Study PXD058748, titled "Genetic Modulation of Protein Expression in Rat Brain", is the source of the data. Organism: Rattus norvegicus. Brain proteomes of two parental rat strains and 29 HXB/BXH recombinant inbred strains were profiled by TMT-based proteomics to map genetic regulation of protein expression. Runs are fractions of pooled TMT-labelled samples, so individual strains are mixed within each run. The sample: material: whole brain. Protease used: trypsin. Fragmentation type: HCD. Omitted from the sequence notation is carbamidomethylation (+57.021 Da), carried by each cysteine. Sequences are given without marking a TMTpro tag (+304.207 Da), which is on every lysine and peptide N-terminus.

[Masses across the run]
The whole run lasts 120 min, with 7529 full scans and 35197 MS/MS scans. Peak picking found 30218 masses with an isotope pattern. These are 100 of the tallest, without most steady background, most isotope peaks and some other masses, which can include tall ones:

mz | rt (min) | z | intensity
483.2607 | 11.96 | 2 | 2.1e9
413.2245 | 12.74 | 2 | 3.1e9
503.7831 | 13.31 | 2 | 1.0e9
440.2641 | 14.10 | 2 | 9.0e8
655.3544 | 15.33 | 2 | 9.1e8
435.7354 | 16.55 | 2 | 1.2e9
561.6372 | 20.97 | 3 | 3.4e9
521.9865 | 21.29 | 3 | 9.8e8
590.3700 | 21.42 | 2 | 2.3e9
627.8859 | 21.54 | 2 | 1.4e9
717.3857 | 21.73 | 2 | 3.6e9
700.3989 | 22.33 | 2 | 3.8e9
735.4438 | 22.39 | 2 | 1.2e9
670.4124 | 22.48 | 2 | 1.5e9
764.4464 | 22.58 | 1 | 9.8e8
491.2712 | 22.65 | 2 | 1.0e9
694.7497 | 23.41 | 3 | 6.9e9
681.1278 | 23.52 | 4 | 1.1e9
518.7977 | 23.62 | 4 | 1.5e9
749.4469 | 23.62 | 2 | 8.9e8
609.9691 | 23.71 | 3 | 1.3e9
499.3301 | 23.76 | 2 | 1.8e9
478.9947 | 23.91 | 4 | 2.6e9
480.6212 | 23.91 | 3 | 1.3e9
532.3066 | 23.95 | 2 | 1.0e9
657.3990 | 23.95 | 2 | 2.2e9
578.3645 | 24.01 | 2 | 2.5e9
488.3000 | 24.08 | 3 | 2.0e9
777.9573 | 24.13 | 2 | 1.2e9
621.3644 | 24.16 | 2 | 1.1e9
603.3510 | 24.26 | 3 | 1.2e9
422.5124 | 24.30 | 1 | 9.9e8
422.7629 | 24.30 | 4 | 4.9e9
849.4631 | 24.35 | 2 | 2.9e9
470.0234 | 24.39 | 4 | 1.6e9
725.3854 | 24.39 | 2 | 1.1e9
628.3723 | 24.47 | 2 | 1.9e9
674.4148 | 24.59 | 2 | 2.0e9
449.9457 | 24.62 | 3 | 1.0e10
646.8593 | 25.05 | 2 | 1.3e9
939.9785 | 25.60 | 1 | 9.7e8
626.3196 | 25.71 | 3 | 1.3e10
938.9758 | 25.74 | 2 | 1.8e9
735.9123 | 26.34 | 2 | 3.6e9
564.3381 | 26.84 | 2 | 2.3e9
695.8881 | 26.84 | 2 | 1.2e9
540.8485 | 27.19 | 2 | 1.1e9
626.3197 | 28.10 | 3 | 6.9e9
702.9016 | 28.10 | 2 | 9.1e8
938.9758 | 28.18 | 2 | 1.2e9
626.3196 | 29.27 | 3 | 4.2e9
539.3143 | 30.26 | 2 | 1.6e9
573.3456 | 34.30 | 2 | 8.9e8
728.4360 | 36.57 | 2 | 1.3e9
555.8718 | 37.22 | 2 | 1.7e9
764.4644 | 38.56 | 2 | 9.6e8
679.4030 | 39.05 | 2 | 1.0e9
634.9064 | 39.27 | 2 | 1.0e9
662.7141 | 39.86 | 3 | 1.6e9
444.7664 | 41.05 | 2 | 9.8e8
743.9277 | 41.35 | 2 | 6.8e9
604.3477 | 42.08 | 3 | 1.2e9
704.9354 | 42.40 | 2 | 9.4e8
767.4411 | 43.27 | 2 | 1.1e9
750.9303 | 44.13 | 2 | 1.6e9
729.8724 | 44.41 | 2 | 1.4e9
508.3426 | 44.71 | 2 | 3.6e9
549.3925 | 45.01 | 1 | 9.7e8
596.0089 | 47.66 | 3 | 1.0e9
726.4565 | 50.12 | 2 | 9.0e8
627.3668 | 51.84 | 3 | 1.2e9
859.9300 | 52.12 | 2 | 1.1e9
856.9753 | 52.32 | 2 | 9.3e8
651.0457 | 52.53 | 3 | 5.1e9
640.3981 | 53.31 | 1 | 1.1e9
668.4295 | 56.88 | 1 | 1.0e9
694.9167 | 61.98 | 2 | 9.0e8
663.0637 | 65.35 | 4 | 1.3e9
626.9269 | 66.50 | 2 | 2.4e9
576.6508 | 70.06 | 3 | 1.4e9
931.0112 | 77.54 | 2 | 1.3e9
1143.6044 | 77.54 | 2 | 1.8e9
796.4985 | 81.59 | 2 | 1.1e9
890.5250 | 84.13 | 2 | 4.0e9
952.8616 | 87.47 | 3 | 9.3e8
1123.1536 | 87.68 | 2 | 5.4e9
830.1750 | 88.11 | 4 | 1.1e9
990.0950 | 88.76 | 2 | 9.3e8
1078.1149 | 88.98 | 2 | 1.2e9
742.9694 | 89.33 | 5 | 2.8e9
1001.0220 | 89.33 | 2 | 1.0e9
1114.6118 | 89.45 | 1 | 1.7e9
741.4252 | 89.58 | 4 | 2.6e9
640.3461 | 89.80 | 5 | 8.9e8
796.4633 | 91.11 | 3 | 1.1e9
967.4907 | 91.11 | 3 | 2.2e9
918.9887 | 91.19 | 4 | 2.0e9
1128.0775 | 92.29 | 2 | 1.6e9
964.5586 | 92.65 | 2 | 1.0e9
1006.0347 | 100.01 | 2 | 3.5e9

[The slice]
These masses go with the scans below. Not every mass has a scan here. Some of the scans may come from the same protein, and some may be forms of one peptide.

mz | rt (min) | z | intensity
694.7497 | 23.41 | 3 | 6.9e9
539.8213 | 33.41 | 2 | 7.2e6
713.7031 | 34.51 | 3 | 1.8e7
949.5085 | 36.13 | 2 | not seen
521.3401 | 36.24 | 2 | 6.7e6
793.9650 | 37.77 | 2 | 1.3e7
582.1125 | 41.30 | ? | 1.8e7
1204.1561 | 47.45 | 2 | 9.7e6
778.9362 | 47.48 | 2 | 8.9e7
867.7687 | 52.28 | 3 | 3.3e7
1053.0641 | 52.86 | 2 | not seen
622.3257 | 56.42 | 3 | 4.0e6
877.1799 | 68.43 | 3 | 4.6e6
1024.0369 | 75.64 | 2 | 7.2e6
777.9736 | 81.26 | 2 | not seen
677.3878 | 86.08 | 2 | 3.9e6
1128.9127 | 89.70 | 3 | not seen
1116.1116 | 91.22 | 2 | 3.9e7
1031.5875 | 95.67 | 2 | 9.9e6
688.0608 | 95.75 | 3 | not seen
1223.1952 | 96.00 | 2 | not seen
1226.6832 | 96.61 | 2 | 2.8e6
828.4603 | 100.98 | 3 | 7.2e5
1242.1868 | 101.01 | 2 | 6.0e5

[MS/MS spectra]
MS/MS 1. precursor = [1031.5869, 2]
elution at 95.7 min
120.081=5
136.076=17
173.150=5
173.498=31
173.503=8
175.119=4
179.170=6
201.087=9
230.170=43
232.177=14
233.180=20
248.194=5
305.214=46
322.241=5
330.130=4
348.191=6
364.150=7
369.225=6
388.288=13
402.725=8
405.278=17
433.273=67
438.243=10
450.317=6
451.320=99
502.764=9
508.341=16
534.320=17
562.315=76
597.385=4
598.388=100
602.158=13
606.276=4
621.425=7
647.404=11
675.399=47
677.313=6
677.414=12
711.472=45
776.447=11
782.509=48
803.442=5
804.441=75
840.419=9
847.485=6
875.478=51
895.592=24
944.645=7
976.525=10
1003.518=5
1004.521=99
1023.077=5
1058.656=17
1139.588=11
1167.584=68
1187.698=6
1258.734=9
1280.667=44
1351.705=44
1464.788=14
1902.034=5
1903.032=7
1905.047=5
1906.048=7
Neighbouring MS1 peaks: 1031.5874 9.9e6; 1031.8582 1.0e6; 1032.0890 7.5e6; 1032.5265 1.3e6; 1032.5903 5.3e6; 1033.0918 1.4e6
Top candidate: QELEAEYLAIFK 99%
Identified fragments:
120.081=5 = immonium F
136.076=17 = immonium Y
173.150=5 = ?
173.498=31 = ?
173.503=8 = ?
175.119=4 = ?
179.170=6 = ?
201.087=9 = int EA
230.170=43 = ?
232.177=14 = ?
233.180=20 = ?
248.194=5 = ?
305.214=46 = intact tag
322.241=5 = ?
330.130=4 = int EAE
348.191=6 = int YLA
364.150=7 = int AEY
369.225=6 = ?
388.288=13 = ?
402.725=8 = ?
405.278=17 = a_1
433.273=67 = b_1
438.243=10 = ?
450.317=6 = ?
451.320=99 = y_1
502.764=9 = ?
508.341=16 = ?
534.320=17 = a_2
562.315=76 = b_2
597.385=4 = ?
598.388=100 = y_2
602.158=13 = ?
606.276=4 = ?
621.425=7 = ?
647.404=11 = a_3
675.399=47 = b_3
677.313=6 = ?
677.414=12 = ?
711.472=45 = y_3
776.447=11 = a_4
782.509=48 = y_4
803.442=5 = ?
804.441=75 = b_4
840.419=9 = ?
847.485=6 = a_5
875.478=51 = b_5
895.592=24 = y_5
944.645=7 = ?
976.525=10 = a_6
1003.518=5 = ?
1004.521=99 = b_6
1023.077=5 = prec-NH3++
1058.656=17 = y_6
1139.588=11 = a_7
1167.584=68 = b_7
1187.698=6 = y_7
1258.734=9 = y_8
1280.667=44 = b_8
1351.705=44 = b_9
1464.788=14 = b_10
1902.034=5 = ?
1903.032=7 = ?
1905.047=5 = ?
1906.048=7 = ?

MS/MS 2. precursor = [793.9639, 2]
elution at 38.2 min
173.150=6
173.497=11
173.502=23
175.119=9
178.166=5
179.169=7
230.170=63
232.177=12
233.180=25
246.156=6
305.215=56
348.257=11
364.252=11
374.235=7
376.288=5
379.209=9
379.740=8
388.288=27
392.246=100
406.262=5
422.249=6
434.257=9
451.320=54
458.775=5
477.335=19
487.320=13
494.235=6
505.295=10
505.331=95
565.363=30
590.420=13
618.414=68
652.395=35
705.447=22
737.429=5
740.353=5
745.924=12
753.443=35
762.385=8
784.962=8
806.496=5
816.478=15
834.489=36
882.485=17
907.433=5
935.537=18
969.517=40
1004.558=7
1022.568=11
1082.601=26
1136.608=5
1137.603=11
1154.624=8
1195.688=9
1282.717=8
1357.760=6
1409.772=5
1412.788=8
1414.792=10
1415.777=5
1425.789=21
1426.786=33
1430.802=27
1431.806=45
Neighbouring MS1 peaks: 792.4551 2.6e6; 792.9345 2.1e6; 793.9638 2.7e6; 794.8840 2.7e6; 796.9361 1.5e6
Top candidate: SIISETSNK 99%
Identified fragments:
173.150=6 = ?
173.497=11 = ?
173.502=23 = ?
175.119=9 = ?
178.166=5 = ?
179.169=7 = ?
230.170=63 = ?
232.177=12 = ?
233.180=25 = ?
246.156=6 = ?
305.215=56 = intact tag
348.257=11 = ?
364.252=11 = a_1
374.235=7 = ?
376.288=5 = ?
379.209=9 = ?
379.740=8 = ?
388.288=27 = ?
392.246=100 = b_1
406.262=5 = ?
422.249=6 = ?
434.257=9 = ?
451.320=54 = y_1
458.775=5 = ?
477.335=19 = a_2
487.320=13 = b_2-H2O
494.235=6 = ?
505.295=10 = ?
505.331=95 = b_2
565.363=30 = y_2
590.420=13 = a_3
618.414=68 = b_3
652.395=35 = y_3
705.447=22 = b_4
737.429=5 = ?
740.353=5 = ?
745.924=12 = ?
753.443=35 = y_4
762.385=8 = ?
784.962=8 = prec-H2O++
806.496=5 = a_5
816.478=15 = b_5-H2O
834.489=36 = b_5
882.485=17 = y_5
907.433=5 = ?
935.537=18 = b_6
969.517=40 = y_6
1004.558=7 = b_7-H2O
1022.568=11 = b_7
1082.601=26 = y_7
1136.608=5 = b_8
1137.603=11 = ?
1154.624=8 = ?
1195.688=9 = y_8
1282.717=8 = ?
1357.760=6 = ?
1409.772=5 = ?
1412.788=8 = ?
1414.792=10 = ?
1415.777=5 = ?
1425.789=21 = ?
1426.786=33 = ?
1430.802=27 = ?
1431.806=45 = ?

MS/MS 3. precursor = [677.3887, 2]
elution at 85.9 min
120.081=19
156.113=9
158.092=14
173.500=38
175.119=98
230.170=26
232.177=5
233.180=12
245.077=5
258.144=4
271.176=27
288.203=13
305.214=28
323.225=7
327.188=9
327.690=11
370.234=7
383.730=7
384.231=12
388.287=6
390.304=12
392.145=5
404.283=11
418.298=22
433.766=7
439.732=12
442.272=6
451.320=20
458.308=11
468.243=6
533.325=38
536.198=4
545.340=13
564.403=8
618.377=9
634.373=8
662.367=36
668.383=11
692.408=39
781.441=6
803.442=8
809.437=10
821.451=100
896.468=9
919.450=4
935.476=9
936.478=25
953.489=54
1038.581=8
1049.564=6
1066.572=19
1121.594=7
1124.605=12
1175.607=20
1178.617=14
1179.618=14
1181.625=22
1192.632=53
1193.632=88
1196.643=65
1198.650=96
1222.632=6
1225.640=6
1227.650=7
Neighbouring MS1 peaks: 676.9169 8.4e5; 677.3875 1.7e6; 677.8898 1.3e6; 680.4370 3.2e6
Top candidate: LDEFSGILR 99%
Identified fragments:
120.081=19 = immonium F
156.113=9 = ?
158.092=14 = y_1-NH3
173.500=38 = ?
175.119=98 = y_1
230.170=26 = ?
232.177=5 = ?
233.180=12 = ?
245.077=5 = int DE
258.144=4 = int SGI
271.176=27 = y_2-NH3
288.203=13 = y_2
305.214=28 = intact tag
323.225=7 = ?
327.188=9 = ?
327.690=11 = ?
370.234=7 = ?
383.730=7 = ?
384.231=12 = ?
388.287=6 = ?
390.304=12 = a_1
392.145=5 = int DEF
404.283=11 = ?
418.298=22 = b_1
433.766=7 = ?
439.732=12 = ?
442.272=6 = ?
451.320=20 = ?
458.308=11 = y_4
468.243=6 = ?
533.325=38 = b_2
536.198=4 = ?
545.340=13 = y_5
564.403=8 = ?
618.377=9 = ?
634.373=8 = a_3
662.367=36 = b_3
668.383=11 = prec-H2O++
692.408=39 = y_6
781.441=6 = a_4
803.442=8 = y_7-H2O
809.437=10 = b_4
821.451=100 = y_7
896.468=9 = b_5
919.450=4 = y_8-NH3
935.476=9 = b_6-H2O
936.478=25 = y_8
953.489=54 = b_6
1038.581=8 = a_7
1049.564=6 = ?
1066.572=19 = b_7
1121.594=7 = ?
1124.605=12 = ?
1175.607=20 = ?
1178.617=14 = ?
1179.618=14 = ?
1181.625=22 = ?
1192.632=53 = ?
1193.632=88 = ?
1196.643=65 = ?
1198.650=96 = ?
1222.632=6 = ?
1225.640=6 = ?
1227.650=7 = ?

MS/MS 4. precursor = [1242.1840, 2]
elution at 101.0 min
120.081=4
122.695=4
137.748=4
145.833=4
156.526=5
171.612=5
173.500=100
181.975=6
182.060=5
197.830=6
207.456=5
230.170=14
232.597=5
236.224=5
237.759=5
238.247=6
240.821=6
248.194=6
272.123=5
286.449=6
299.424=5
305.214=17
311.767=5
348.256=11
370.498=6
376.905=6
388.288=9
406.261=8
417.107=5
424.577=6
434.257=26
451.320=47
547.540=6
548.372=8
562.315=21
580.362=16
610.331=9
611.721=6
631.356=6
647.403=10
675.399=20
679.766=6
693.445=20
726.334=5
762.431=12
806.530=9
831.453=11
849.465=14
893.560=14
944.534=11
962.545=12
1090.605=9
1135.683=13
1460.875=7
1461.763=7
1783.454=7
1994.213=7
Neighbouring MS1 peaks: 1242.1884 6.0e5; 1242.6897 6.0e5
Top candidate: EQLSSLQEELESLLEK 99%
Identified fragments:
120.081=4 = ?
122.695=4 = ?
137.748=4 = ?
145.833=4 = ?
156.526=5 = ?
171.612=5 = ?
173.500=100 = ?
181.975=6 = ?
182.060=5 = ?
197.830=6 = ?
207.456=5 = ?
230.170=14 = ?
232.597=5 = ?
236.224=5 = ?
237.759=5 = ?
238.247=6 = ?
240.821=6 = ?
248.194=6 = ?
272.123=5 = ?
286.449=6 = ?
299.424=5 = ?
305.214=17 = intact tag
311.767=5 = ?
348.256=11 = ?
370.498=6 = ?
376.905=6 = ?
388.288=9 = ?
406.261=8 = a_1
417.107=5 = ?
424.577=6 = ?
434.257=26 = b_1
451.320=47 = y_1
547.540=6 = ?
548.372=8 = ?
562.315=21 = b_2
580.362=16 = y_2
610.331=9 = ?
611.721=6 = ?
631.356=6 = ?
647.403=10 = a_3
675.399=20 = b_3
679.766=6 = ?
693.445=20 = y_3
726.334=5 = ?
762.431=12 = b_4
806.530=9 = y_4
831.453=11 = b_5-H2O
849.465=14 = b_5
893.560=14 = y_5
944.534=11 = b_6-H2O
962.545=12 = b_6
1090.605=9 = b_7
1135.683=13 = y_7
1460.875=7 = ?
1461.763=7 = b_10
1783.454=7 = ?
1994.213=7 = ?

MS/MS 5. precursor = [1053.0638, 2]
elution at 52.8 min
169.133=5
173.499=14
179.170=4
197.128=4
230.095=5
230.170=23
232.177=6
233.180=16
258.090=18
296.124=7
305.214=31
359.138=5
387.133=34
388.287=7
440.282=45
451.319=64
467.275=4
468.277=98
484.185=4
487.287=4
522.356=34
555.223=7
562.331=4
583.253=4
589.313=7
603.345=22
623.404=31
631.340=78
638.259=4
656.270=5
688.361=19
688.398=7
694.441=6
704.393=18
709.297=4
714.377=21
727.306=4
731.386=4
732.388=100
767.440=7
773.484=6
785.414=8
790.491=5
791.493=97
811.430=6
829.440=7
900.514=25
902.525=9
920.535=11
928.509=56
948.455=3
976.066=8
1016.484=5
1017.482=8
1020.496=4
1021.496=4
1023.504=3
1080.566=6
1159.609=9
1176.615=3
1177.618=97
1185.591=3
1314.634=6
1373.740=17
Top candidate: YYTPVPCEPATAK 99%
Identified fragments:
169.133=5 = int PV-CO
173.499=14 = ?
179.170=4 = ?
197.128=4 = int PV
230.095=5 = int PC-CO
230.170=23 = ?
232.177=6 = ?
233.180=16 = ?
258.090=18 = int PC
296.124=7 = ?
305.214=31 = intact tag
359.138=5 = ?
387.133=34 = int PCE
388.287=7 = ?
440.282=45 = a_1
451.319=64 = y_1
467.275=4 = ?
468.277=98 = b_1
484.185=4 = int PCEP
487.287=4 = ?
522.356=34 = y_2
555.223=7 = int PCEPA
562.331=4 = ?
583.253=4 = int PVPCE
589.313=7 = y_8++
603.345=22 = a_2
623.404=31 = y_3
631.340=78 = b_2
638.259=4 = ?
656.270=5 = int PCEPAT
688.361=19 = ?
688.398=7 = ?
694.441=6 = y_4
704.393=18 = a_3
709.297=4 = ?
714.377=21 = b_3-H2O
727.306=4 = ?
731.386=4 = ?
732.388=100 = b_3
767.440=7 = ?
773.484=6 = y_5-H2O
785.414=8 = ?
790.491=5 = ?
791.493=97 = y_5
811.430=6 = b_4-H2O
829.440=7 = b_4
900.514=25 = a_5
902.525=9 = y_6-H2O
920.535=11 = y_6
928.509=56 = b_5
948.455=3 = ?
976.066=8 = ?
1016.484=5 = ?
1017.482=8 = ?
1020.496=4 = ?
1021.496=4 = ?
1023.504=3 = ?
1080.566=6 = y_7
1159.609=9 = y_8-H2O
1176.615=3 = ?
1177.618=97 = y_8
1185.591=3 = b_7
1314.634=6 = b_8
1373.740=17 = y_10

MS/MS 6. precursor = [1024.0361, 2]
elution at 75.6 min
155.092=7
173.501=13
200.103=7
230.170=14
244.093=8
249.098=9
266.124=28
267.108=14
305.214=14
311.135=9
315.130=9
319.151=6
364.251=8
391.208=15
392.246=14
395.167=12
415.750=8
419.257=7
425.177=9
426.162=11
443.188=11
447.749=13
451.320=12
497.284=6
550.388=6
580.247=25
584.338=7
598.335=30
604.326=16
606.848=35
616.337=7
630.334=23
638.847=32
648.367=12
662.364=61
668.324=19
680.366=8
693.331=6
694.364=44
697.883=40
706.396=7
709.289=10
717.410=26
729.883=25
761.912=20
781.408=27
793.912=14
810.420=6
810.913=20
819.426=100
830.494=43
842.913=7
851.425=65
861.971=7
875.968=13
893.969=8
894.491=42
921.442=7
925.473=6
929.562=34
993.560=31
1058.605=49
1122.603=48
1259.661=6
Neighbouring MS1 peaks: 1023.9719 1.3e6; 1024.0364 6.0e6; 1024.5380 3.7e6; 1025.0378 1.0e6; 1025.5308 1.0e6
Top candidate: SM(+15.99)ELLVEHQAQDILT 99%
Identified fragments:
155.092=7 = ?
173.501=13 = ?
200.103=7 = ?
230.170=14 = ?
244.093=8 = ?
249.098=9 = ?
266.124=28 = ?
267.108=14 = ?
305.214=14 = intact tag
311.135=9 = ?
315.130=9 = int AQD
319.151=6 = ?
364.251=8 = a_1
391.208=15 = ?
392.246=14 = b_1
395.167=12 = int EHQ
415.750=8 = ?
419.257=7 = ?
425.177=9 = ?
426.162=11 = ?
443.188=11 = int QAQD
447.749=13 = ?
451.320=12 = ?
497.284=6 = ?
550.388=6 = ?
580.247=25 = ?
584.338=7 = ?
598.335=30 = ?
604.326=16 = b_3-CH4SO
606.848=35 = ?
616.337=7 = ?
630.334=23 = b_8++
638.847=32 = ?
648.367=12 = ?
662.364=61 = ?
668.324=19 = b_3
680.366=8 = ?
693.331=6 = ?
694.364=44 = b_9++
697.883=40 = ?
706.396=7 = ?
709.289=10 = ?
717.410=26 = b_4-CH4SO
729.883=25 = b_10++
761.912=20 = ?
781.408=27 = b_4
793.912=14 = b_11++
810.420=6 = ?
810.913=20 = ?
819.426=100 = ?
830.494=43 = b_5-CH4SO
842.913=7 = b_12-NH3++
851.425=65 = b_12++
861.971=7 = ?
875.968=13 = ?
893.969=8 = ?
894.491=42 = b_5
921.442=7 = ?
925.473=6 = y_8
929.562=34 = b_6-CH4SO
993.560=31 = b_6
1058.605=49 = b_7-CH4SO
1122.603=48 = b_7
1259.661=6 = b_8

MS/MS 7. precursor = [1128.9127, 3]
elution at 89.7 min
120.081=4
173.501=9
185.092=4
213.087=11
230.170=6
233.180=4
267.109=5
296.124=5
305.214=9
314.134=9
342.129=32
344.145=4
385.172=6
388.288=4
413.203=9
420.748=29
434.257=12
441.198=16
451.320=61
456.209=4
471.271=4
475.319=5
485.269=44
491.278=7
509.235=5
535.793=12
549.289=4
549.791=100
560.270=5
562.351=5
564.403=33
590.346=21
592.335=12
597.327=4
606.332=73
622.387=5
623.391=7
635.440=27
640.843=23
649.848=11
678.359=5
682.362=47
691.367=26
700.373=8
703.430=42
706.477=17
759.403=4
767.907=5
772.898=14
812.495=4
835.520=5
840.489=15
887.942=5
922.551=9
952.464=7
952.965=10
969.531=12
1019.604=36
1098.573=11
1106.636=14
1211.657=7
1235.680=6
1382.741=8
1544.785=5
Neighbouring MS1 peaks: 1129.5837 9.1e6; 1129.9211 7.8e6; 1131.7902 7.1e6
Top candidate: EGVLHEELSTYPDEVFESPSEAALK 99%
Identified fragments:
120.081=4 = immonium F
173.501=9 = ?
185.092=4 = int SP
213.087=11 = int PD
230.170=6 = ?
233.180=4 = ?
267.109=5 = int HE
296.124=5 = int ESP-H2O
305.214=9 = intact tag
314.134=9 = int ESP
342.129=32 = int PDE
344.145=4 = int DEV
385.172=6 = int PSEA
388.288=4 = ?
413.203=9 = ?
420.748=29 = b_5++
434.257=12 = b_1
441.198=16 = int PDEV
451.320=61 = y_1
456.209=4 = int PSEAA
471.271=4 = ?
475.319=5 = ?
485.269=44 = b_6++
491.278=7 = b_2
509.235=5 = int LHEE
535.793=12 = ?
549.289=4 = ?
549.791=100 = b_7++
560.270=5 = ?
562.351=5 = a_3
564.403=33 = y_2
590.346=21 = b_3
592.335=12 = ?
597.327=4 = b_8-H2O++
606.332=73 = b_8++
622.387=5 = ?
623.391=7 = ?
635.440=27 = y_3
640.843=23 = b_9-H2O++
649.848=11 = b_9++
678.359=5 = ?
682.362=47 = ?
691.367=26 = b_10-H2O++
700.373=8 = b_10++
703.430=42 = b_4
706.477=17 = y_4
759.403=4 = ?
767.907=5 = ?
772.898=14 = b_11-H2O++
812.495=4 = a_5
835.520=5 = y_5
840.489=15 = b_5
887.942=5 = b_13++
922.551=9 = y_6
952.464=7 = b_14++
952.965=10 = b_14++ M+1
969.531=12 = b_6
1019.604=36 = y_7
1098.573=11 = b_7
1106.636=14 = y_8
1211.657=7 = b_8
1235.680=6 = y_9
1382.741=8 = y_10
1544.785=5 = b_11-H2O

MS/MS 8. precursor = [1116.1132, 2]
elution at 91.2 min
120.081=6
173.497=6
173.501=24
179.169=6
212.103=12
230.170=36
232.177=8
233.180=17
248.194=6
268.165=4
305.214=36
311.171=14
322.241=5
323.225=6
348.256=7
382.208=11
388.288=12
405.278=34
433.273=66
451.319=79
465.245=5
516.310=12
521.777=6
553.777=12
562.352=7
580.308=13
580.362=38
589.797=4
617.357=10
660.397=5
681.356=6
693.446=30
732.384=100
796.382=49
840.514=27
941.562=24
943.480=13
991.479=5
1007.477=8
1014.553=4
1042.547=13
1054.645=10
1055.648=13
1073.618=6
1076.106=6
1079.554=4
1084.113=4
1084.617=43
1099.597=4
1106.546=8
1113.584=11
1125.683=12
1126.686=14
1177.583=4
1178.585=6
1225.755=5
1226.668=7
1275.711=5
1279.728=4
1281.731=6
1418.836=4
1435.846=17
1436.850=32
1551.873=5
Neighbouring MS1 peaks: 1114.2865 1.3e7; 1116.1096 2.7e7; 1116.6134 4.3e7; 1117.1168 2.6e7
Top candidate: QM(+15.99)TDPNVALTFLEK 99%
Identified fragments:
120.081=6 = immonium F
173.497=6 = ?
173.501=24 = ?
179.169=6 = ?
212.103=12 = int PN
230.170=36 = ?
232.177=8 = ?
233.180=17 = ?
248.194=6 = ?
268.165=4 = ?
305.214=36 = intact tag
311.171=14 = int PNV
322.241=5 = ?
323.225=6 = ?
348.256=7 = ?
382.208=11 = int PNVA
388.288=12 = ?
405.278=34 = a_1
433.273=66 = b_1
451.319=79 = y_1
465.245=5 = ?
516.310=12 = b_2-CH4SO
521.777=6 = ?
553.777=12 = ?
562.352=7 = y_2-H2O
580.308=13 = b_2
580.362=38 = y_2
589.797=4 = ?
617.357=10 = b_3-CH4SO
660.397=5 = ?
681.356=6 = b_3
693.446=30 = y_3
732.384=100 = b_4-CH4SO
796.382=49 = b_4
840.514=27 = y_4
941.562=24 = y_5
943.480=13 = b_6-CH4SO
991.479=5 = ?
1007.477=8 = b_6
1014.553=4 = ?
1042.547=13 = b_7-CH4SO
1054.645=10 = y_6
1055.648=13 = y_6 M+1
1073.618=6 = ?
1076.106=6 = ?
1079.554=4 = ?
1084.113=4 = prec-CH4SO++
1084.617=43 = ?
1099.597=4 = ?
1106.546=8 = b_7
1113.584=11 = b_8-CH4SO
1125.683=12 = y_7
1126.686=14 = y_7 M+1
1177.583=4 = b_8
1178.585=6 = b_8 M+1
1225.755=5 = ?
1226.668=7 = b_9-CH4SO
1275.711=5 = ?
1279.728=4 = ?
1281.731=6 = ?
1418.836=4 = ?
1435.846=17 = y_10
1436.850=32 = ?
1551.873=5 = ?

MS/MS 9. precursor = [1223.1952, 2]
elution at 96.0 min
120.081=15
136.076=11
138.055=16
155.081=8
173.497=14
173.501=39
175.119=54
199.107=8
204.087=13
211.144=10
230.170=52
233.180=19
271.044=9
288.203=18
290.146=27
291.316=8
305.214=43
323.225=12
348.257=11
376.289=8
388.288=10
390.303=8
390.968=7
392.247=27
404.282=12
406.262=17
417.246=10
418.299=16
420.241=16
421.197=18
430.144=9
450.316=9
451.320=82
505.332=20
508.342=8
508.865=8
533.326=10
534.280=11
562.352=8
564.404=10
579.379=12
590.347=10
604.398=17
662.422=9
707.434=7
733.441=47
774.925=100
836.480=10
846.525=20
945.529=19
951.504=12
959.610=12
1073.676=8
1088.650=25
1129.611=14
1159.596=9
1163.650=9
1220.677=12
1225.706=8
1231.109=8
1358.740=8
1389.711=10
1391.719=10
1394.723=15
Top candidate: SLVEIIEHGLVDEQQK 99%
Identified fragments:
120.081=15 = ?
136.076=11 = ?
138.055=16 = ?
155.081=8 = ?
173.497=14 = ?
173.501=39 = ?
175.119=54 = ?
199.107=8 = ?
204.087=13 = ?
211.144=10 = ?
230.170=52 = ?
233.180=19 = ?
271.044=9 = ?
288.203=18 = ?
290.146=27 = ?
291.316=8 = ?
305.214=43 = intact tag
323.225=12 = ?
348.257=11 = ?
376.289=8 = ?
388.288=10 = ?
390.303=8 = ?
390.968=7 = ?
392.247=27 = b_1
404.282=12 = ?
406.262=17 = ?
417.246=10 = ?
418.299=16 = ?
420.241=16 = ?
421.197=18 = ?
430.144=9 = ?
450.316=9 = ?
451.320=82 = y_1
505.332=20 = b_2
508.342=8 = ?
508.865=8 = ?
533.326=10 = ?
534.280=11 = ?
562.352=8 = y_2-NH3
564.404=10 = ?
579.379=12 = y_2
590.347=10 = ?
604.398=17 = b_3
662.422=9 = ?
707.434=7 = y_3
733.441=47 = b_4
774.925=100 = ?
836.480=10 = y_4
846.525=20 = b_5
945.529=19 = ?
951.504=12 = y_5
959.610=12 = b_6
1073.676=8 = ?
1088.650=25 = b_7
1129.611=14 = ?
1159.596=9 = ?
1163.650=9 = y_7
1220.677=12 = y_8
1225.706=8 = b_8
1231.109=8 = ?
1358.740=8 = ?
1389.711=10 = ?
1391.719=10 = ?
1394.723=15 = ?

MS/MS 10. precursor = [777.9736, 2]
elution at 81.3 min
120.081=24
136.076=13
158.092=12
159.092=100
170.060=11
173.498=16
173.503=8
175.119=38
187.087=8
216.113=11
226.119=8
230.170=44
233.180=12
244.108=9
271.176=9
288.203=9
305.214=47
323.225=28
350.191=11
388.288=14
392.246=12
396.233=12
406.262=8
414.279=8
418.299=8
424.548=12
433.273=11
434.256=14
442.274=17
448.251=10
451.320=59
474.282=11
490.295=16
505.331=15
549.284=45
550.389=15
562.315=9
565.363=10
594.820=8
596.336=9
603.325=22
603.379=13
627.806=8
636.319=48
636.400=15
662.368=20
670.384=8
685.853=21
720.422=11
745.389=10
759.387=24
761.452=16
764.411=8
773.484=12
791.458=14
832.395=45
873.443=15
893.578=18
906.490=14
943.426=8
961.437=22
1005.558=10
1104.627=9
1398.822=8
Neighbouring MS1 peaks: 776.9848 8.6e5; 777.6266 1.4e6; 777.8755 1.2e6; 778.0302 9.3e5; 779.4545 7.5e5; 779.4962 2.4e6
Top candidate: EDLPFVVK 85%; alternatively anything else 15%
Identified fragments:
120.081=24 = immonium F
136.076=13 = ?
158.092=12 = ?
159.092=100 = ?
170.060=11 = ?
173.498=16 = ?
173.503=8 = ?
175.119=38 = ?
187.087=8 = ?
216.113=11 = ?
226.119=8 = ?
230.170=44 = ?
233.180=12 = ?
244.108=9 = ?
271.176=9 = ?
288.203=9 = ?
305.214=47 = intact tag
323.225=28 = ?
350.191=11 = ?
388.288=14 = ?
392.246=12 = ?
396.233=12 = ?
406.262=8 = a_1
414.279=8 = ?
418.299=8 = ?
424.548=12 = ?
433.273=11 = ?
434.256=14 = b_1
442.274=17 = ?
448.251=10 = ?
451.320=59 = y_1
474.282=11 = ?
490.295=16 = ?
505.331=15 = ?
549.284=45 = b_2
550.389=15 = y_2
562.315=9 = ?
565.363=10 = ?
594.820=8 = ?
596.336=9 = ?
603.325=22 = ?
603.379=13 = ?
627.806=8 = ?
636.319=48 = ?
636.400=15 = ?
662.368=20 = b_3
670.384=8 = ?
685.853=21 = ?
720.422=11 = ?
745.389=10 = ?
759.387=24 = ?
761.452=16 = ?
764.411=8 = ?
773.484=12 = ?
791.458=14 = ?
832.395=45 = ?
873.443=15 = ?
893.578=18 = y_5
906.490=14 = b_5
943.426=8 = ?
961.437=22 = ?
1005.558=10 = b_6
1104.627=9 = b_7
1398.822=8 = ?

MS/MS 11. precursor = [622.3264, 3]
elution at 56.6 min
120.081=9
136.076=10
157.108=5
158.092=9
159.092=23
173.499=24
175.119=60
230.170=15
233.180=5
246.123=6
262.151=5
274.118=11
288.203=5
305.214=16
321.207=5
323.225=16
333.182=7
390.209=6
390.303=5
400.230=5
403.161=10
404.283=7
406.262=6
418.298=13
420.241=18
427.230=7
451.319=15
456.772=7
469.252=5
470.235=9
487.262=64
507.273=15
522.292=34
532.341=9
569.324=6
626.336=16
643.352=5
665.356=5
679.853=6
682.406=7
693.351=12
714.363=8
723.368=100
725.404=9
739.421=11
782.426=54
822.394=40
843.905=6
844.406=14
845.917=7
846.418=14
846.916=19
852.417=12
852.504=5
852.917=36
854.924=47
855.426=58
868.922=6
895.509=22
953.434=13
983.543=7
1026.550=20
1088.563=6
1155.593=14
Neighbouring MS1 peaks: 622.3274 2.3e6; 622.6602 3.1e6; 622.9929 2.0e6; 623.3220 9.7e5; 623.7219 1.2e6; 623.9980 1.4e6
Top candidate: DSWEMLGVRPGASR 99%
Identified fragments:
120.081=9 = ?
136.076=10 = ?
157.108=5 = y_1-H2O
158.092=9 = y_1-NH3
159.092=23 = immonium W
173.499=24 = ?
175.119=60 = y_1
230.170=15 = ?
233.180=5 = ?
246.123=6 = int SW-CO
262.151=5 = y_2
274.118=11 = int SW
288.203=5 = ?
305.214=16 = intact tag
321.207=5 = ?
323.225=16 = ?
333.182=7 = ?
390.209=6 = y_4
390.303=5 = ?
400.230=5 = y_8++
403.161=10 = int SWE
404.283=7 = ?
406.262=6 = ?
418.298=13 = ?
420.241=18 = b_1
427.230=7 = ?
451.319=15 = ?
456.772=7 = y_9++
469.252=5 = y_5-H2O
470.235=9 = y_5-NH3
487.262=64 = y_5
507.273=15 = b_2
522.292=34 = y_10++
532.341=9 = ?
569.324=6 = ?
626.336=16 = y_6-NH3
643.352=5 = ?
665.356=5 = a_3
679.853=6 = y_12++
682.406=7 = ?
693.351=12 = b_3
714.363=8 = y_13-H2O++
723.368=100 = y_13++
725.404=9 = y_7-NH3
739.421=11 = ?
782.426=54 = y_8-NH3
822.394=40 = b_4
843.905=6 = ?
844.406=14 = ?
845.917=7 = ?
846.418=14 = ?
846.916=19 = ?
852.417=12 = ?
852.504=5 = ?
852.917=36 = ?
854.924=47 = ?
855.426=58 = ?
868.922=6 = ?
895.509=22 = y_9-NH3
953.434=13 = b_5
983.543=7 = ?
1026.550=20 = y_10-NH3
1088.563=6 = ?
1155.593=14 = y_11-NH3

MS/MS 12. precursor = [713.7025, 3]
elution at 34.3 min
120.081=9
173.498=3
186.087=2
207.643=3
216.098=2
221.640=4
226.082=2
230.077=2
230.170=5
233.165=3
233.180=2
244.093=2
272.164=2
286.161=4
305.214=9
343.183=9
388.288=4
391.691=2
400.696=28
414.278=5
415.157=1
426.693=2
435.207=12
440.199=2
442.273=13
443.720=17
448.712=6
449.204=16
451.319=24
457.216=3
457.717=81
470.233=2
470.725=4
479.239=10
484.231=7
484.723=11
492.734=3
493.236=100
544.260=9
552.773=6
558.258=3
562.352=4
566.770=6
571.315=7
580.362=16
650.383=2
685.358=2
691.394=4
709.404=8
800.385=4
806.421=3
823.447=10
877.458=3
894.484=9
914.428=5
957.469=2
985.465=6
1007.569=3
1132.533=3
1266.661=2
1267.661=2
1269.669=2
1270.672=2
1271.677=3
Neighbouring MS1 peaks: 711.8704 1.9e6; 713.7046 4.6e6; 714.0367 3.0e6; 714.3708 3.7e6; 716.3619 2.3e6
Top candidate: HENDNAFLANEEK 99%
Identified fragments:
120.081=9 = immonium F
173.498=3 = ?
186.087=2 = int NA
207.643=3 = ?
216.098=2 = int EN-CO
221.640=4 = b_1++
226.082=2 = int EN-H2O
230.077=2 = int ND
230.170=5 = ?
233.165=3 = ?
233.180=2 = ?
244.093=2 = int EN
272.164=2 = ?
286.161=4 = b_2++
305.214=9 = intact tag
343.183=9 = b_3++
388.288=4 = ?
391.691=2 = b_4-H2O++
400.696=28 = b_4++
414.278=5 = a_1
415.157=1 = int NDNA
426.693=2 = ?
435.207=12 = ?
440.199=2 = ?
442.273=13 = b_1
443.720=17 = ?
448.712=6 = b_5-H2O++
449.204=16 = b_5-NH3++
451.319=24 = y_1
457.216=3 = ?
457.717=81 = b_5++
470.233=2 = ?
470.725=4 = ?
479.239=10 = ?
484.231=7 = b_6-H2O++
484.723=11 = b_6-NH3++
492.734=3 = ?
493.236=100 = b_6++
544.260=9 = ?
552.773=6 = ?
558.258=3 = b_7-NH3++
562.352=4 = y_2-H2O
566.770=6 = b_7++
571.315=7 = b_2
580.362=16 = y_2
650.383=2 = ?
685.358=2 = b_3
691.394=4 = y_3-H2O
709.404=8 = y_3
800.385=4 = b_4
806.421=3 = y_4-NH3
823.447=10 = y_4
877.458=3 = y_5-NH3
894.484=9 = y_5
914.428=5 = b_5
957.469=2 = a_6
985.465=6 = b_6
1007.569=3 = y_6
1132.533=3 = b_7
1266.661=2 = ?
1267.661=2 = ?
1269.669=2 = ?
1270.672=2 = ?
1271.677=3 = ?

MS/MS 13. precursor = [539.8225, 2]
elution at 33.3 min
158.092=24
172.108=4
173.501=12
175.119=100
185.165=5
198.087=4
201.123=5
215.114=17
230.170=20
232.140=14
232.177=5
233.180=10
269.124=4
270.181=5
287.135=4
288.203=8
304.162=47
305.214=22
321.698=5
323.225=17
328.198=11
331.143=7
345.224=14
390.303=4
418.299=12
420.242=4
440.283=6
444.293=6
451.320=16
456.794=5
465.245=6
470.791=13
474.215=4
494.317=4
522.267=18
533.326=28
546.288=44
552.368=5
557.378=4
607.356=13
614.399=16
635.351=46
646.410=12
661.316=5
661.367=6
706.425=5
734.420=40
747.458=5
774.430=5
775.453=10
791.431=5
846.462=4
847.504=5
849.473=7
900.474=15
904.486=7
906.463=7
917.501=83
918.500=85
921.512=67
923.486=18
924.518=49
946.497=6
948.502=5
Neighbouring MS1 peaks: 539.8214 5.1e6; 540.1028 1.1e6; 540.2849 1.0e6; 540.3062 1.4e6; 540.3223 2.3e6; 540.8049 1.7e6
Top candidate: CGLVIGR 99%
Identified fragments:
158.092=24 = y_1-NH3
172.108=4 = ?
173.501=12 = ?
175.119=100 = y_1
185.165=5 = ?
198.087=4 = ?
201.123=5 = ?
215.114=17 = y_2-NH3
230.170=20 = ?
232.140=14 = y_2
232.177=5 = ?
233.180=10 = ?
269.124=4 = ?
270.181=5 = int GLV
287.135=4 = ?
288.203=8 = ?
304.162=47 = ?
305.214=22 = intact tag
321.698=5 = ?
323.225=17 = ?
328.198=11 = y_3-NH3
331.143=7 = ?
345.224=14 = y_3
390.303=4 = ?
418.299=12 = ?
420.242=4 = ?
440.283=6 = ?
444.293=6 = y_4
451.320=16 = ?
456.794=5 = ?
465.245=6 = b_1
470.791=13 = ?
474.215=4 = ?
494.317=4 = ?
522.267=18 = b_2
533.326=28 = ?
546.288=44 = ?
552.368=5 = ?
557.378=4 = y_5
607.356=13 = a_3
614.399=16 = y_6
635.351=46 = b_3
646.410=12 = ?
661.316=5 = ?
661.367=6 = ?
706.425=5 = a_4
734.420=40 = b_4
747.458=5 = ?
774.430=5 = ?
775.453=10 = ?
791.431=5 = ?
846.462=4 = ?
847.504=5 = b_5
849.473=7 = ?
900.474=15 = ?
904.486=7 = ?
906.463=7 = ?
917.501=83 = ?
918.500=85 = ?
921.512=67 = ?
923.486=18 = ?
924.518=49 = ?
946.497=6 = ?
948.502=5 = ?

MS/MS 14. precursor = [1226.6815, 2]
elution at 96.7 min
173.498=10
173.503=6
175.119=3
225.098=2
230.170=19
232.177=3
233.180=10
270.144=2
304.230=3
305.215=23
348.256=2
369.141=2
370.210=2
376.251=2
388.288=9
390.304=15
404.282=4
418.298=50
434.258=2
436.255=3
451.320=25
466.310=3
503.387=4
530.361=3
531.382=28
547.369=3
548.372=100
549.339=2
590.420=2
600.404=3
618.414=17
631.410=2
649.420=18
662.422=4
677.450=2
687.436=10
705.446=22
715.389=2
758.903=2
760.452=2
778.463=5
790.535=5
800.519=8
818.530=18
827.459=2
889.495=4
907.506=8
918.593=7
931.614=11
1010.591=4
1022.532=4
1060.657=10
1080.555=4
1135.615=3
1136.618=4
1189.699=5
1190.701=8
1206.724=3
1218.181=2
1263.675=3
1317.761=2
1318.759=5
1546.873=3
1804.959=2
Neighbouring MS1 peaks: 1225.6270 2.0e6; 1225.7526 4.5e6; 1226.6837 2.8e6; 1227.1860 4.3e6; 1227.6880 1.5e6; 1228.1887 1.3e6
Top candidate: LLSSILEEQLDEETPK 99%
Identified fragments:
173.498=10 = ?
173.503=6 = ?
175.119=3 = ?
225.098=2 = ?
230.170=19 = ?
232.177=3 = ?
233.180=10 = ?
270.144=2 = ?
304.230=3 = ?
305.215=23 = intact tag
348.256=2 = ?
369.141=2 = ?
370.210=2 = ?
376.251=2 = ?
388.288=9 = ?
390.304=15 = a_1
404.282=4 = ?
418.298=50 = b_1
434.258=2 = ?
436.255=3 = ?
451.320=25 = y_1
466.310=3 = ?
503.387=4 = a_2
530.361=3 = y_2-H2O
531.382=28 = b_2
547.369=3 = ?
548.372=100 = y_2
549.339=2 = ?
590.420=2 = a_3
600.404=3 = b_3-H2O
618.414=17 = b_3
631.410=2 = y_3-H2O
649.420=18 = y_3
662.422=4 = ?
677.450=2 = a_4
687.436=10 = b_4-H2O
705.446=22 = b_4
715.389=2 = ?
758.903=2 = ?
760.452=2 = y_4-H2O
778.463=5 = y_4
790.535=5 = a_5
800.519=8 = b_5-H2O
818.530=18 = b_5
827.459=2 = ?
889.495=4 = y_5-H2O
907.506=8 = y_5
918.593=7 = ?
931.614=11 = b_6
1010.591=4 = ?
1022.532=4 = y_6
1060.657=10 = b_7
1080.555=4 = ?
1135.615=3 = y_7
1136.618=4 = y_7 M+1
1189.699=5 = b_8
1190.701=8 = ?
1206.724=3 = ?
1218.181=2 = prec-NH3++
1263.675=3 = y_8
1317.761=2 = b_9
1318.759=5 = ?
1546.873=3 = ?
1804.959=2 = ?

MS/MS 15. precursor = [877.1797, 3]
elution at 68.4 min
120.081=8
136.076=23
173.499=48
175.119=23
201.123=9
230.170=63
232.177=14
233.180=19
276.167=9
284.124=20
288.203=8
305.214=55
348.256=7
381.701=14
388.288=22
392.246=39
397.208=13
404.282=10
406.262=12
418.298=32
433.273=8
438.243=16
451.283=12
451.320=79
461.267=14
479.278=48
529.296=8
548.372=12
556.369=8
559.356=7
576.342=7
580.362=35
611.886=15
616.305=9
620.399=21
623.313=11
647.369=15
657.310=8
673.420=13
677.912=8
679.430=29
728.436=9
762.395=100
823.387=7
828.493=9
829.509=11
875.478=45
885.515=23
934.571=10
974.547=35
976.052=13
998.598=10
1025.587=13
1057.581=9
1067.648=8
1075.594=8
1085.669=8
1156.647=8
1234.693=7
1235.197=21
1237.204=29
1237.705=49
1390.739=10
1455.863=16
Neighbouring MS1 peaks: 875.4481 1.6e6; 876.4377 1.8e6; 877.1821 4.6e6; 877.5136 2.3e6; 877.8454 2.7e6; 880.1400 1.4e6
Top candidate: SSPADLVTVTDQKVEK 99%
Identified fragments:
120.081=8 = ?
136.076=23 = ?
173.499=48 = ?
175.119=23 = ?
201.123=9 = int VT
230.170=63 = ?
232.177=14 = ?
233.180=19 = ?
276.167=9 = ?
284.124=20 = int PAD
288.203=8 = ?
305.214=55 = intact tag
348.256=7 = ?
381.701=14 = ?
388.288=22 = ?
392.246=39 = b_1
397.208=13 = int PADL
404.282=10 = ?
406.262=12 = ?
418.298=32 = ?
433.273=8 = ?
438.243=16 = ?
451.283=12 = a_2
451.320=79 = y_1
461.267=14 = b_2-H2O
479.278=48 = b_2
529.296=8 = ?
548.372=12 = ?
556.369=8 = y_4++
559.356=7 = ?
576.342=7 = ?
580.362=35 = y_2
611.886=15 = y_5-NH3++
616.305=9 = ?
620.399=21 = y_5++
623.313=11 = ?
647.369=15 = b_4
657.310=8 = ?
673.420=13 = ?
677.912=8 = y_6++
679.430=29 = y_3
728.436=9 = y_7++
762.395=100 = b_5
823.387=7 = ?
828.493=9 = y_9++
829.509=11 = ?
875.478=45 = b_6
885.515=23 = ?
934.571=10 = y_11++
974.547=35 = b_7
976.052=13 = b_13++
998.598=10 = ?
1025.587=13 = b_14++
1057.581=9 = b_8-H2O
1067.648=8 = ?
1075.594=8 = b_8
1085.669=8 = ?
1156.647=8 = b_9-H2O
1234.693=7 = ?
1235.197=21 = ?
1237.204=29 = ?
1237.705=49 = ?
1390.739=10 = b_11
1455.863=16 = y_7

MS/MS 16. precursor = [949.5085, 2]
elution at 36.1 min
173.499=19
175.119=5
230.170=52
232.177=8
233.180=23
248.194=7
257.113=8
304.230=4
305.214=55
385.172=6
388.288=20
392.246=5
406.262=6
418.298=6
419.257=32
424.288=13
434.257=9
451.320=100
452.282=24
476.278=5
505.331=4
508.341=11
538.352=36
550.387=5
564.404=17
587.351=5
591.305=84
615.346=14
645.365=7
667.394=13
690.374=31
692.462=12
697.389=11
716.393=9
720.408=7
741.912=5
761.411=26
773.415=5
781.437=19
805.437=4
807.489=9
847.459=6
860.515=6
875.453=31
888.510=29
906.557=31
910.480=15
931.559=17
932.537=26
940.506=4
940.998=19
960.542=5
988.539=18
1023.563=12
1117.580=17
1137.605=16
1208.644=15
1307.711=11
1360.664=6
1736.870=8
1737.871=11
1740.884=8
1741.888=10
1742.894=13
Top candidate: NGDVANLENESK 99%
Identified fragments:
173.499=19 = ?
175.119=5 = ?
230.170=52 = ?
232.177=8 = ?
233.180=23 = ?
248.194=7 = ?
257.113=8 = ?
304.230=4 = ?
305.214=55 = intact tag
385.172=6 = ?
388.288=20 = ?
392.246=5 = ?
406.262=6 = ?
418.298=6 = ?
419.257=32 = b_1
424.288=13 = ?
434.257=9 = ?
451.320=100 = y_1
452.282=24 = ?
476.278=5 = b_2
505.331=4 = ?
508.341=11 = ?
538.352=36 = y_2
550.387=5 = ?
564.404=17 = ?
587.351=5 = ?
591.305=84 = b_3
615.346=14 = ?
645.365=7 = ?
667.394=13 = y_3
690.374=31 = b_4
692.462=12 = ?
697.389=11 = ?
716.393=9 = ?
720.408=7 = ?
741.912=5 = ?
761.411=26 = b_5
773.415=5 = ?
781.437=19 = y_4
805.437=4 = ?
807.489=9 = ?
847.459=6 = a_6
860.515=6 = ?
875.453=31 = b_6
888.510=29 = ?
906.557=31 = ?
910.480=15 = y_5
931.559=17 = ?
932.537=26 = ?
940.506=4 = prec-H2O++
940.998=19 = prec-NH3++
960.542=5 = a_7
988.539=18 = b_7
1023.563=12 = y_6
1117.580=17 = b_8
1137.605=16 = y_7
1208.644=15 = y_8
1307.711=11 = y_9
1360.664=6 = b_10
1736.870=8 = ?
1737.871=11 = ?
1740.884=8 = ?
1741.888=10 = ?
1742.894=13 = ?

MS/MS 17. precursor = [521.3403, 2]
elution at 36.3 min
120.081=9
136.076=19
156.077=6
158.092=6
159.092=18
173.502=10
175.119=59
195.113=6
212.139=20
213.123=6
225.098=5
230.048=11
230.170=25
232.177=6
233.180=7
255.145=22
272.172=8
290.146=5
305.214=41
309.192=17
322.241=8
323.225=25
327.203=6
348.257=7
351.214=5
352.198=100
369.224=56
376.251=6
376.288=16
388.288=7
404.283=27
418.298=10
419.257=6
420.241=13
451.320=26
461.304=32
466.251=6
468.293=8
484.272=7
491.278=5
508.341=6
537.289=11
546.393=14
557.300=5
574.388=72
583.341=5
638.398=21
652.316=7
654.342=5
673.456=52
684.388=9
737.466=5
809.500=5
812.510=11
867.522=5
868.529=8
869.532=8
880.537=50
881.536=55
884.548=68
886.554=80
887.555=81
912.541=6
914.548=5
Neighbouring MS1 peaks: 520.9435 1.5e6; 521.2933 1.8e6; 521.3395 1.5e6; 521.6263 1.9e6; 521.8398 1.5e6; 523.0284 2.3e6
Top candidate: VGIVPPR 98%
Identified fragments:
120.081=9 = ?
136.076=19 = ?
156.077=6 = ?
158.092=6 = y_1-NH3
159.092=18 = ?
173.502=10 = ?
175.119=59 = y_1
195.113=6 = ?
212.139=20 = ?
213.123=6 = ?
225.098=5 = ?
230.048=11 = ?
230.170=25 = ?
232.177=6 = ?
233.180=7 = ?
255.145=22 = y_2-NH3
272.172=8 = y_2
290.146=5 = ?
305.214=41 = intact tag
309.192=17 = ?
322.241=8 = ?
323.225=25 = ?
327.203=6 = ?
348.257=7 = ?
351.214=5 = y_3-H2O
352.198=100 = y_3-NH3
369.224=56 = y_3
376.251=6 = ?
376.288=16 = a_1
388.288=7 = ?
404.283=27 = b_1
418.298=10 = ?
419.257=6 = ?
420.241=13 = ?
451.320=26 = ?
461.304=32 = b_2
466.251=6 = ?
468.293=8 = y_4
484.272=7 = ?
491.278=5 = ?
508.341=6 = ?
537.289=11 = ?
546.393=14 = a_3
557.300=5 = ?
574.388=72 = b_3
583.341=5 = ?
638.398=21 = y_6
652.316=7 = ?
654.342=5 = ?
673.456=52 = b_4
684.388=9 = ?
737.466=5 = ?
809.500=5 = ?
812.510=11 = ?
867.522=5 = ?
868.529=8 = ?
869.532=8 = ?
880.537=50 = ?
881.536=55 = ?
884.548=68 = ?
886.554=80 = ?
887.555=81 = ?
912.541=6 = ?
914.548=5 = ?

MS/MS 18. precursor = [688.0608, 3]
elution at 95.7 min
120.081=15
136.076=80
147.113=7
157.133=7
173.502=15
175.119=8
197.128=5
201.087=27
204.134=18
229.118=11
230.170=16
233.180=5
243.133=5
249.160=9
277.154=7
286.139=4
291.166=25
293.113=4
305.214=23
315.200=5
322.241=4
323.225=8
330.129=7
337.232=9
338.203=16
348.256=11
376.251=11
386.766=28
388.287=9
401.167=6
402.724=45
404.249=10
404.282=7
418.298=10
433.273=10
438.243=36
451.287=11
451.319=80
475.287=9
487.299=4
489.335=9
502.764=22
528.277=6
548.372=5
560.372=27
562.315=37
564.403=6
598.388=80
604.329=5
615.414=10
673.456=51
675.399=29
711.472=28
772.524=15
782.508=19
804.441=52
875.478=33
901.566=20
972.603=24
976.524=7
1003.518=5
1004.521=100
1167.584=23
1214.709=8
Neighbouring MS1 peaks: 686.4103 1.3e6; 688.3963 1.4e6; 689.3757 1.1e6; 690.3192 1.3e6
Same neutral mass as scan 1, at another charge and at about the same time. Shared peaks include that scan's b_4, b_5, b_6, b_7, y_1, y_2, y_3 and y_4.
Top candidate: QELEAEYLAIFK 99%
Identified fragments:
120.081=15 = immonium F
136.076=80 = immonium Y
147.113=7 = ?
157.133=7 = ?
173.502=15 = ?
175.119=8 = ?
197.128=5 = ?
201.087=27 = int EA
204.134=18 = ?
229.118=11 = ?
230.170=16 = ?
233.180=5 = ?
243.133=5 = int EL
249.160=9 = int YL-CO
277.154=7 = int YL
286.139=4 = ?
291.166=25 = ?
293.113=4 = int EY
305.214=23 = intact tag
315.200=5 = ?
322.241=4 = ?
323.225=8 = ?
330.129=7 = int EAE
337.232=9 = ?
338.203=16 = ?
348.256=11 = ?
376.251=11 = ?
386.766=28 = ?
388.287=9 = ?
401.167=6 = ?
402.724=45 = ?
404.249=10 = ?
404.282=7 = ?
418.298=10 = ?
433.273=10 = b_1
438.243=36 = ?
451.287=11 = ?
451.319=80 = y_1
475.287=9 = ?
487.299=4 = ?
489.335=9 = ?
502.764=22 = ?
528.277=6 = ?
548.372=5 = ?
560.372=27 = ?
562.315=37 = b_2
564.403=6 = ?
598.388=80 = y_2
604.329=5 = ?
615.414=10 = ?
673.456=51 = ?
675.399=29 = b_3
711.472=28 = y_3
772.524=15 = ?
782.508=19 = y_4
804.441=52 = b_4
875.478=33 = b_5
901.566=20 = ?
972.603=24 = ?
976.524=7 = a_6
1003.518=5 = ?
1004.521=100 = b_6
1167.584=23 = b_7
1214.709=8 = ?

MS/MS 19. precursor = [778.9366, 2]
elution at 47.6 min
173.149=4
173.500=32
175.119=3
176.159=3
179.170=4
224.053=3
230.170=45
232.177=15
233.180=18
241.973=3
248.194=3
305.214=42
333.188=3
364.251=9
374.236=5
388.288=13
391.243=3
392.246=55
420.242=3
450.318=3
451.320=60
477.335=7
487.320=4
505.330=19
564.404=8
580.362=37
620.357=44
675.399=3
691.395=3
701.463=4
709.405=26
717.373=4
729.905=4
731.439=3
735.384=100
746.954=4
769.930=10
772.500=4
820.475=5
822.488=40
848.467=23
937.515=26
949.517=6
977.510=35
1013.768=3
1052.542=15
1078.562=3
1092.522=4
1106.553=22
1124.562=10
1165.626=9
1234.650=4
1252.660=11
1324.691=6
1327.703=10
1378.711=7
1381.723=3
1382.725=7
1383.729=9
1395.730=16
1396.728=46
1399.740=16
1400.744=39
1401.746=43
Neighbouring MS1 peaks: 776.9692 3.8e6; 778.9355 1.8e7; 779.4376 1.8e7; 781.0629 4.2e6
Top candidate: SIDDLEEK 99%
Identified fragments:
173.149=4 = ?
173.500=32 = ?
175.119=3 = ?
176.159=3 = ?
179.170=4 = ?
224.053=3 = ?
230.170=45 = ?
232.177=15 = ?
233.180=18 = ?
241.973=3 = ?
248.194=3 = ?
305.214=42 = intact tag
333.188=3 = ?
364.251=9 = a_1
374.236=5 = ?
388.288=13 = ?
391.243=3 = ?
392.246=55 = b_1
420.242=3 = ?
450.318=3 = ?
451.320=60 = y_1
477.335=7 = a_2
487.320=4 = b_2-H2O
505.330=19 = b_2
564.404=8 = ?
580.362=37 = y_2
620.357=44 = b_3
675.399=3 = ?
691.395=3 = y_3-H2O
701.463=4 = ?
709.405=26 = y_3
717.373=4 = b_4-H2O
729.905=4 = ?
731.439=3 = ?
735.384=100 = b_4
746.954=4 = ?
769.930=10 = prec-H2O++
772.500=4 = ?
820.475=5 = a_5
822.488=40 = y_4
848.467=23 = b_5
937.515=26 = y_5
949.517=6 = a_6
977.510=35 = b_6
1013.768=3 = ?
1052.542=15 = y_6
1078.562=3 = a_7
1092.522=4 = ?
1106.553=22 = b_7
1124.562=10 = ?
1165.626=9 = y_7
1234.650=4 = ?
1252.660=11 = ?
1324.691=6 = ?
1327.703=10 = ?
1378.711=7 = ?
1381.723=3 = ?
1382.725=7 = ?
1383.729=9 = ?
1395.730=16 = ?
1396.728=46 = ?
1399.740=16 = ?
1400.744=39 = ?
1401.746=43 = ?

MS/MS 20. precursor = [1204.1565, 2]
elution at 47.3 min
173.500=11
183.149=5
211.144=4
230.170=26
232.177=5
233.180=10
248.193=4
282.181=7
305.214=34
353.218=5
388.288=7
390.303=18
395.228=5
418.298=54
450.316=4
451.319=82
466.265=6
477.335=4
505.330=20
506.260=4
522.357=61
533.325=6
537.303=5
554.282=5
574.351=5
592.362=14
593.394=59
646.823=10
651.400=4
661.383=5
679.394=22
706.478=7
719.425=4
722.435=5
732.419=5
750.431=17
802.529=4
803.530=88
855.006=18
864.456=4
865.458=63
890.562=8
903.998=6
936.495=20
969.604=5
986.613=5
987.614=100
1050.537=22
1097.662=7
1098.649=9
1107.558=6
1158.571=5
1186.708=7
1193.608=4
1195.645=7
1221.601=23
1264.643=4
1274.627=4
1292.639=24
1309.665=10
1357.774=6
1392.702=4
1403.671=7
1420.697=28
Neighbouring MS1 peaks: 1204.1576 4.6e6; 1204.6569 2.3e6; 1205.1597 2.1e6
Top candidate: LSSSADANGNAQPSPLAAK 99%
Identified fragments:
173.500=11 = ?
183.149=5 = int PL-CO
211.144=4 = int PL
230.170=26 = ?
232.177=5 = ?
233.180=10 = ?
248.193=4 = ?
282.181=7 = int PLA
305.214=34 = intact tag
353.218=5 = int PLAA
388.288=7 = ?
390.303=18 = a_1
395.228=5 = int PSPL
418.298=54 = b_1
450.316=4 = ?
451.319=82 = y_1
466.265=6 = int PSPLA
477.335=4 = a_2
505.330=20 = b_2
506.260=4 = ?
522.357=61 = y_2
533.325=6 = ?
537.303=5 = int PSPLAA
554.282=5 = ?
574.351=5 = b_3-H2O
592.362=14 = b_3
593.394=59 = y_3
646.823=10 = ?
651.400=4 = a_4
661.383=5 = b_4-H2O
679.394=22 = b_4
706.478=7 = y_4
719.425=4 = ?
722.435=5 = a_5
732.419=5 = b_5-H2O
750.431=17 = b_5
802.529=4 = ?
803.530=88 = y_5
855.006=18 = ?
864.456=4 = ?
865.458=63 = b_6
890.562=8 = y_6
903.998=6 = ?
936.495=20 = b_7
969.604=5 = y_7-H2O
986.613=5 = ?
987.614=100 = y_7
1050.537=22 = b_8
1097.662=7 = y_8-H2O
1098.649=9 = y_8-NH3
1107.558=6 = b_9
1158.571=5 = ?
1186.708=7 = y_9
1193.608=4 = a_10
1195.645=7 = prec-NH3++
1221.601=23 = b_10
1264.643=4 = a_11
1274.627=4 = b_11-H2O
1292.639=24 = b_11
1309.665=10 = ?
1357.774=6 = y_11
1392.702=4 = a_12
1403.671=7 = b_12-NH3
1420.697=28 = b_12

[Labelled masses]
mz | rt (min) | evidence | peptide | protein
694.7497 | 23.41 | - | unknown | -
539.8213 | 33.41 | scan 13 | CGLVIGR | Khsrp
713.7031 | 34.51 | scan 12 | HENDNAFLANEEK | Sacs
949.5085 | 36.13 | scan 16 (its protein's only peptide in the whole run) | NGDVANLENESK | Kcnj6 (rests on one peptide)
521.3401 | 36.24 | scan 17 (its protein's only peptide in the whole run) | VGIVPPR | Plekha6 (rests on one peptide)
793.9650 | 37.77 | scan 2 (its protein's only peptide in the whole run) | SIISETSNK | Ccdc90b (rests on one peptide)
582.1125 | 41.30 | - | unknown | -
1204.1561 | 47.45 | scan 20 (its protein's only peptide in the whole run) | LSSSADANGNAQPSPLAAK | RCG57450 (A6JH59) (rests on one peptide)
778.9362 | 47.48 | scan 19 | SIDDLEEK | Tpm1 (or a close relative)
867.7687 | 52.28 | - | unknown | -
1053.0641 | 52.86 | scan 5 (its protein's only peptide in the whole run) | YYTPVPCEPATAK | Stat5b (rests on one peptide)
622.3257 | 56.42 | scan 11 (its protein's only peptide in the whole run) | DSWEMLGVRPGASR | Dnajc27 (rests on one peptide)
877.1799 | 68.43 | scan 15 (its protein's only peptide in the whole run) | SSPADLVTVTDQKVEK | Impa1 (rests on one peptide)
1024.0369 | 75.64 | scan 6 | SM(+15.99)ELLVEHQAQDILT | Psmd13
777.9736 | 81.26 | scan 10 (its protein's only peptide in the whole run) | EDLPFVVK | Pcdhb1 (rests on one peptide)
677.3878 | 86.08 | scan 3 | LDEFSGILR | Sacs
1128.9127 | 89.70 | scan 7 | EGVLHEELSTYPDEVFESPSEAALK | Rhbdf1
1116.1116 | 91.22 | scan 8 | QM(+15.99)TDPNVALTFLEK | Psmd13
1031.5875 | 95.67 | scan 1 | QELEAEYLAIFK | Snx6
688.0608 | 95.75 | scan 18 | QELEAEYLAIFK | Snx6
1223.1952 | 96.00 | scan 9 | SLVEIIEHGLVDEQQK | Sf3b1
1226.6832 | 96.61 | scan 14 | LLSSILEEQLDEETPK | Sacs
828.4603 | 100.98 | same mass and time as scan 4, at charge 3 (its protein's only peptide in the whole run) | EQLSSLQEELESLLEK | Taf7 (rests on one peptide)
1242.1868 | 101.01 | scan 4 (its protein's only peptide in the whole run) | EQLSSLQEELESLLEK | Taf7 (rests on one peptide)

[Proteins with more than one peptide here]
- Scans 3, 12 and 14: 3 peptides of Sacsin (Sacs, D4A1D3). These scans cover residues 2095-2103, 3983-3998 and 4031-4043 of its 4590 residues.
- Scans 6 and 8: 2 peptides of 26S proteasome non-ATPase regulatory subunit 13 (Psmd13, B0BN93). These scans cover residues 86-99 and 362-376 of its 376 residues.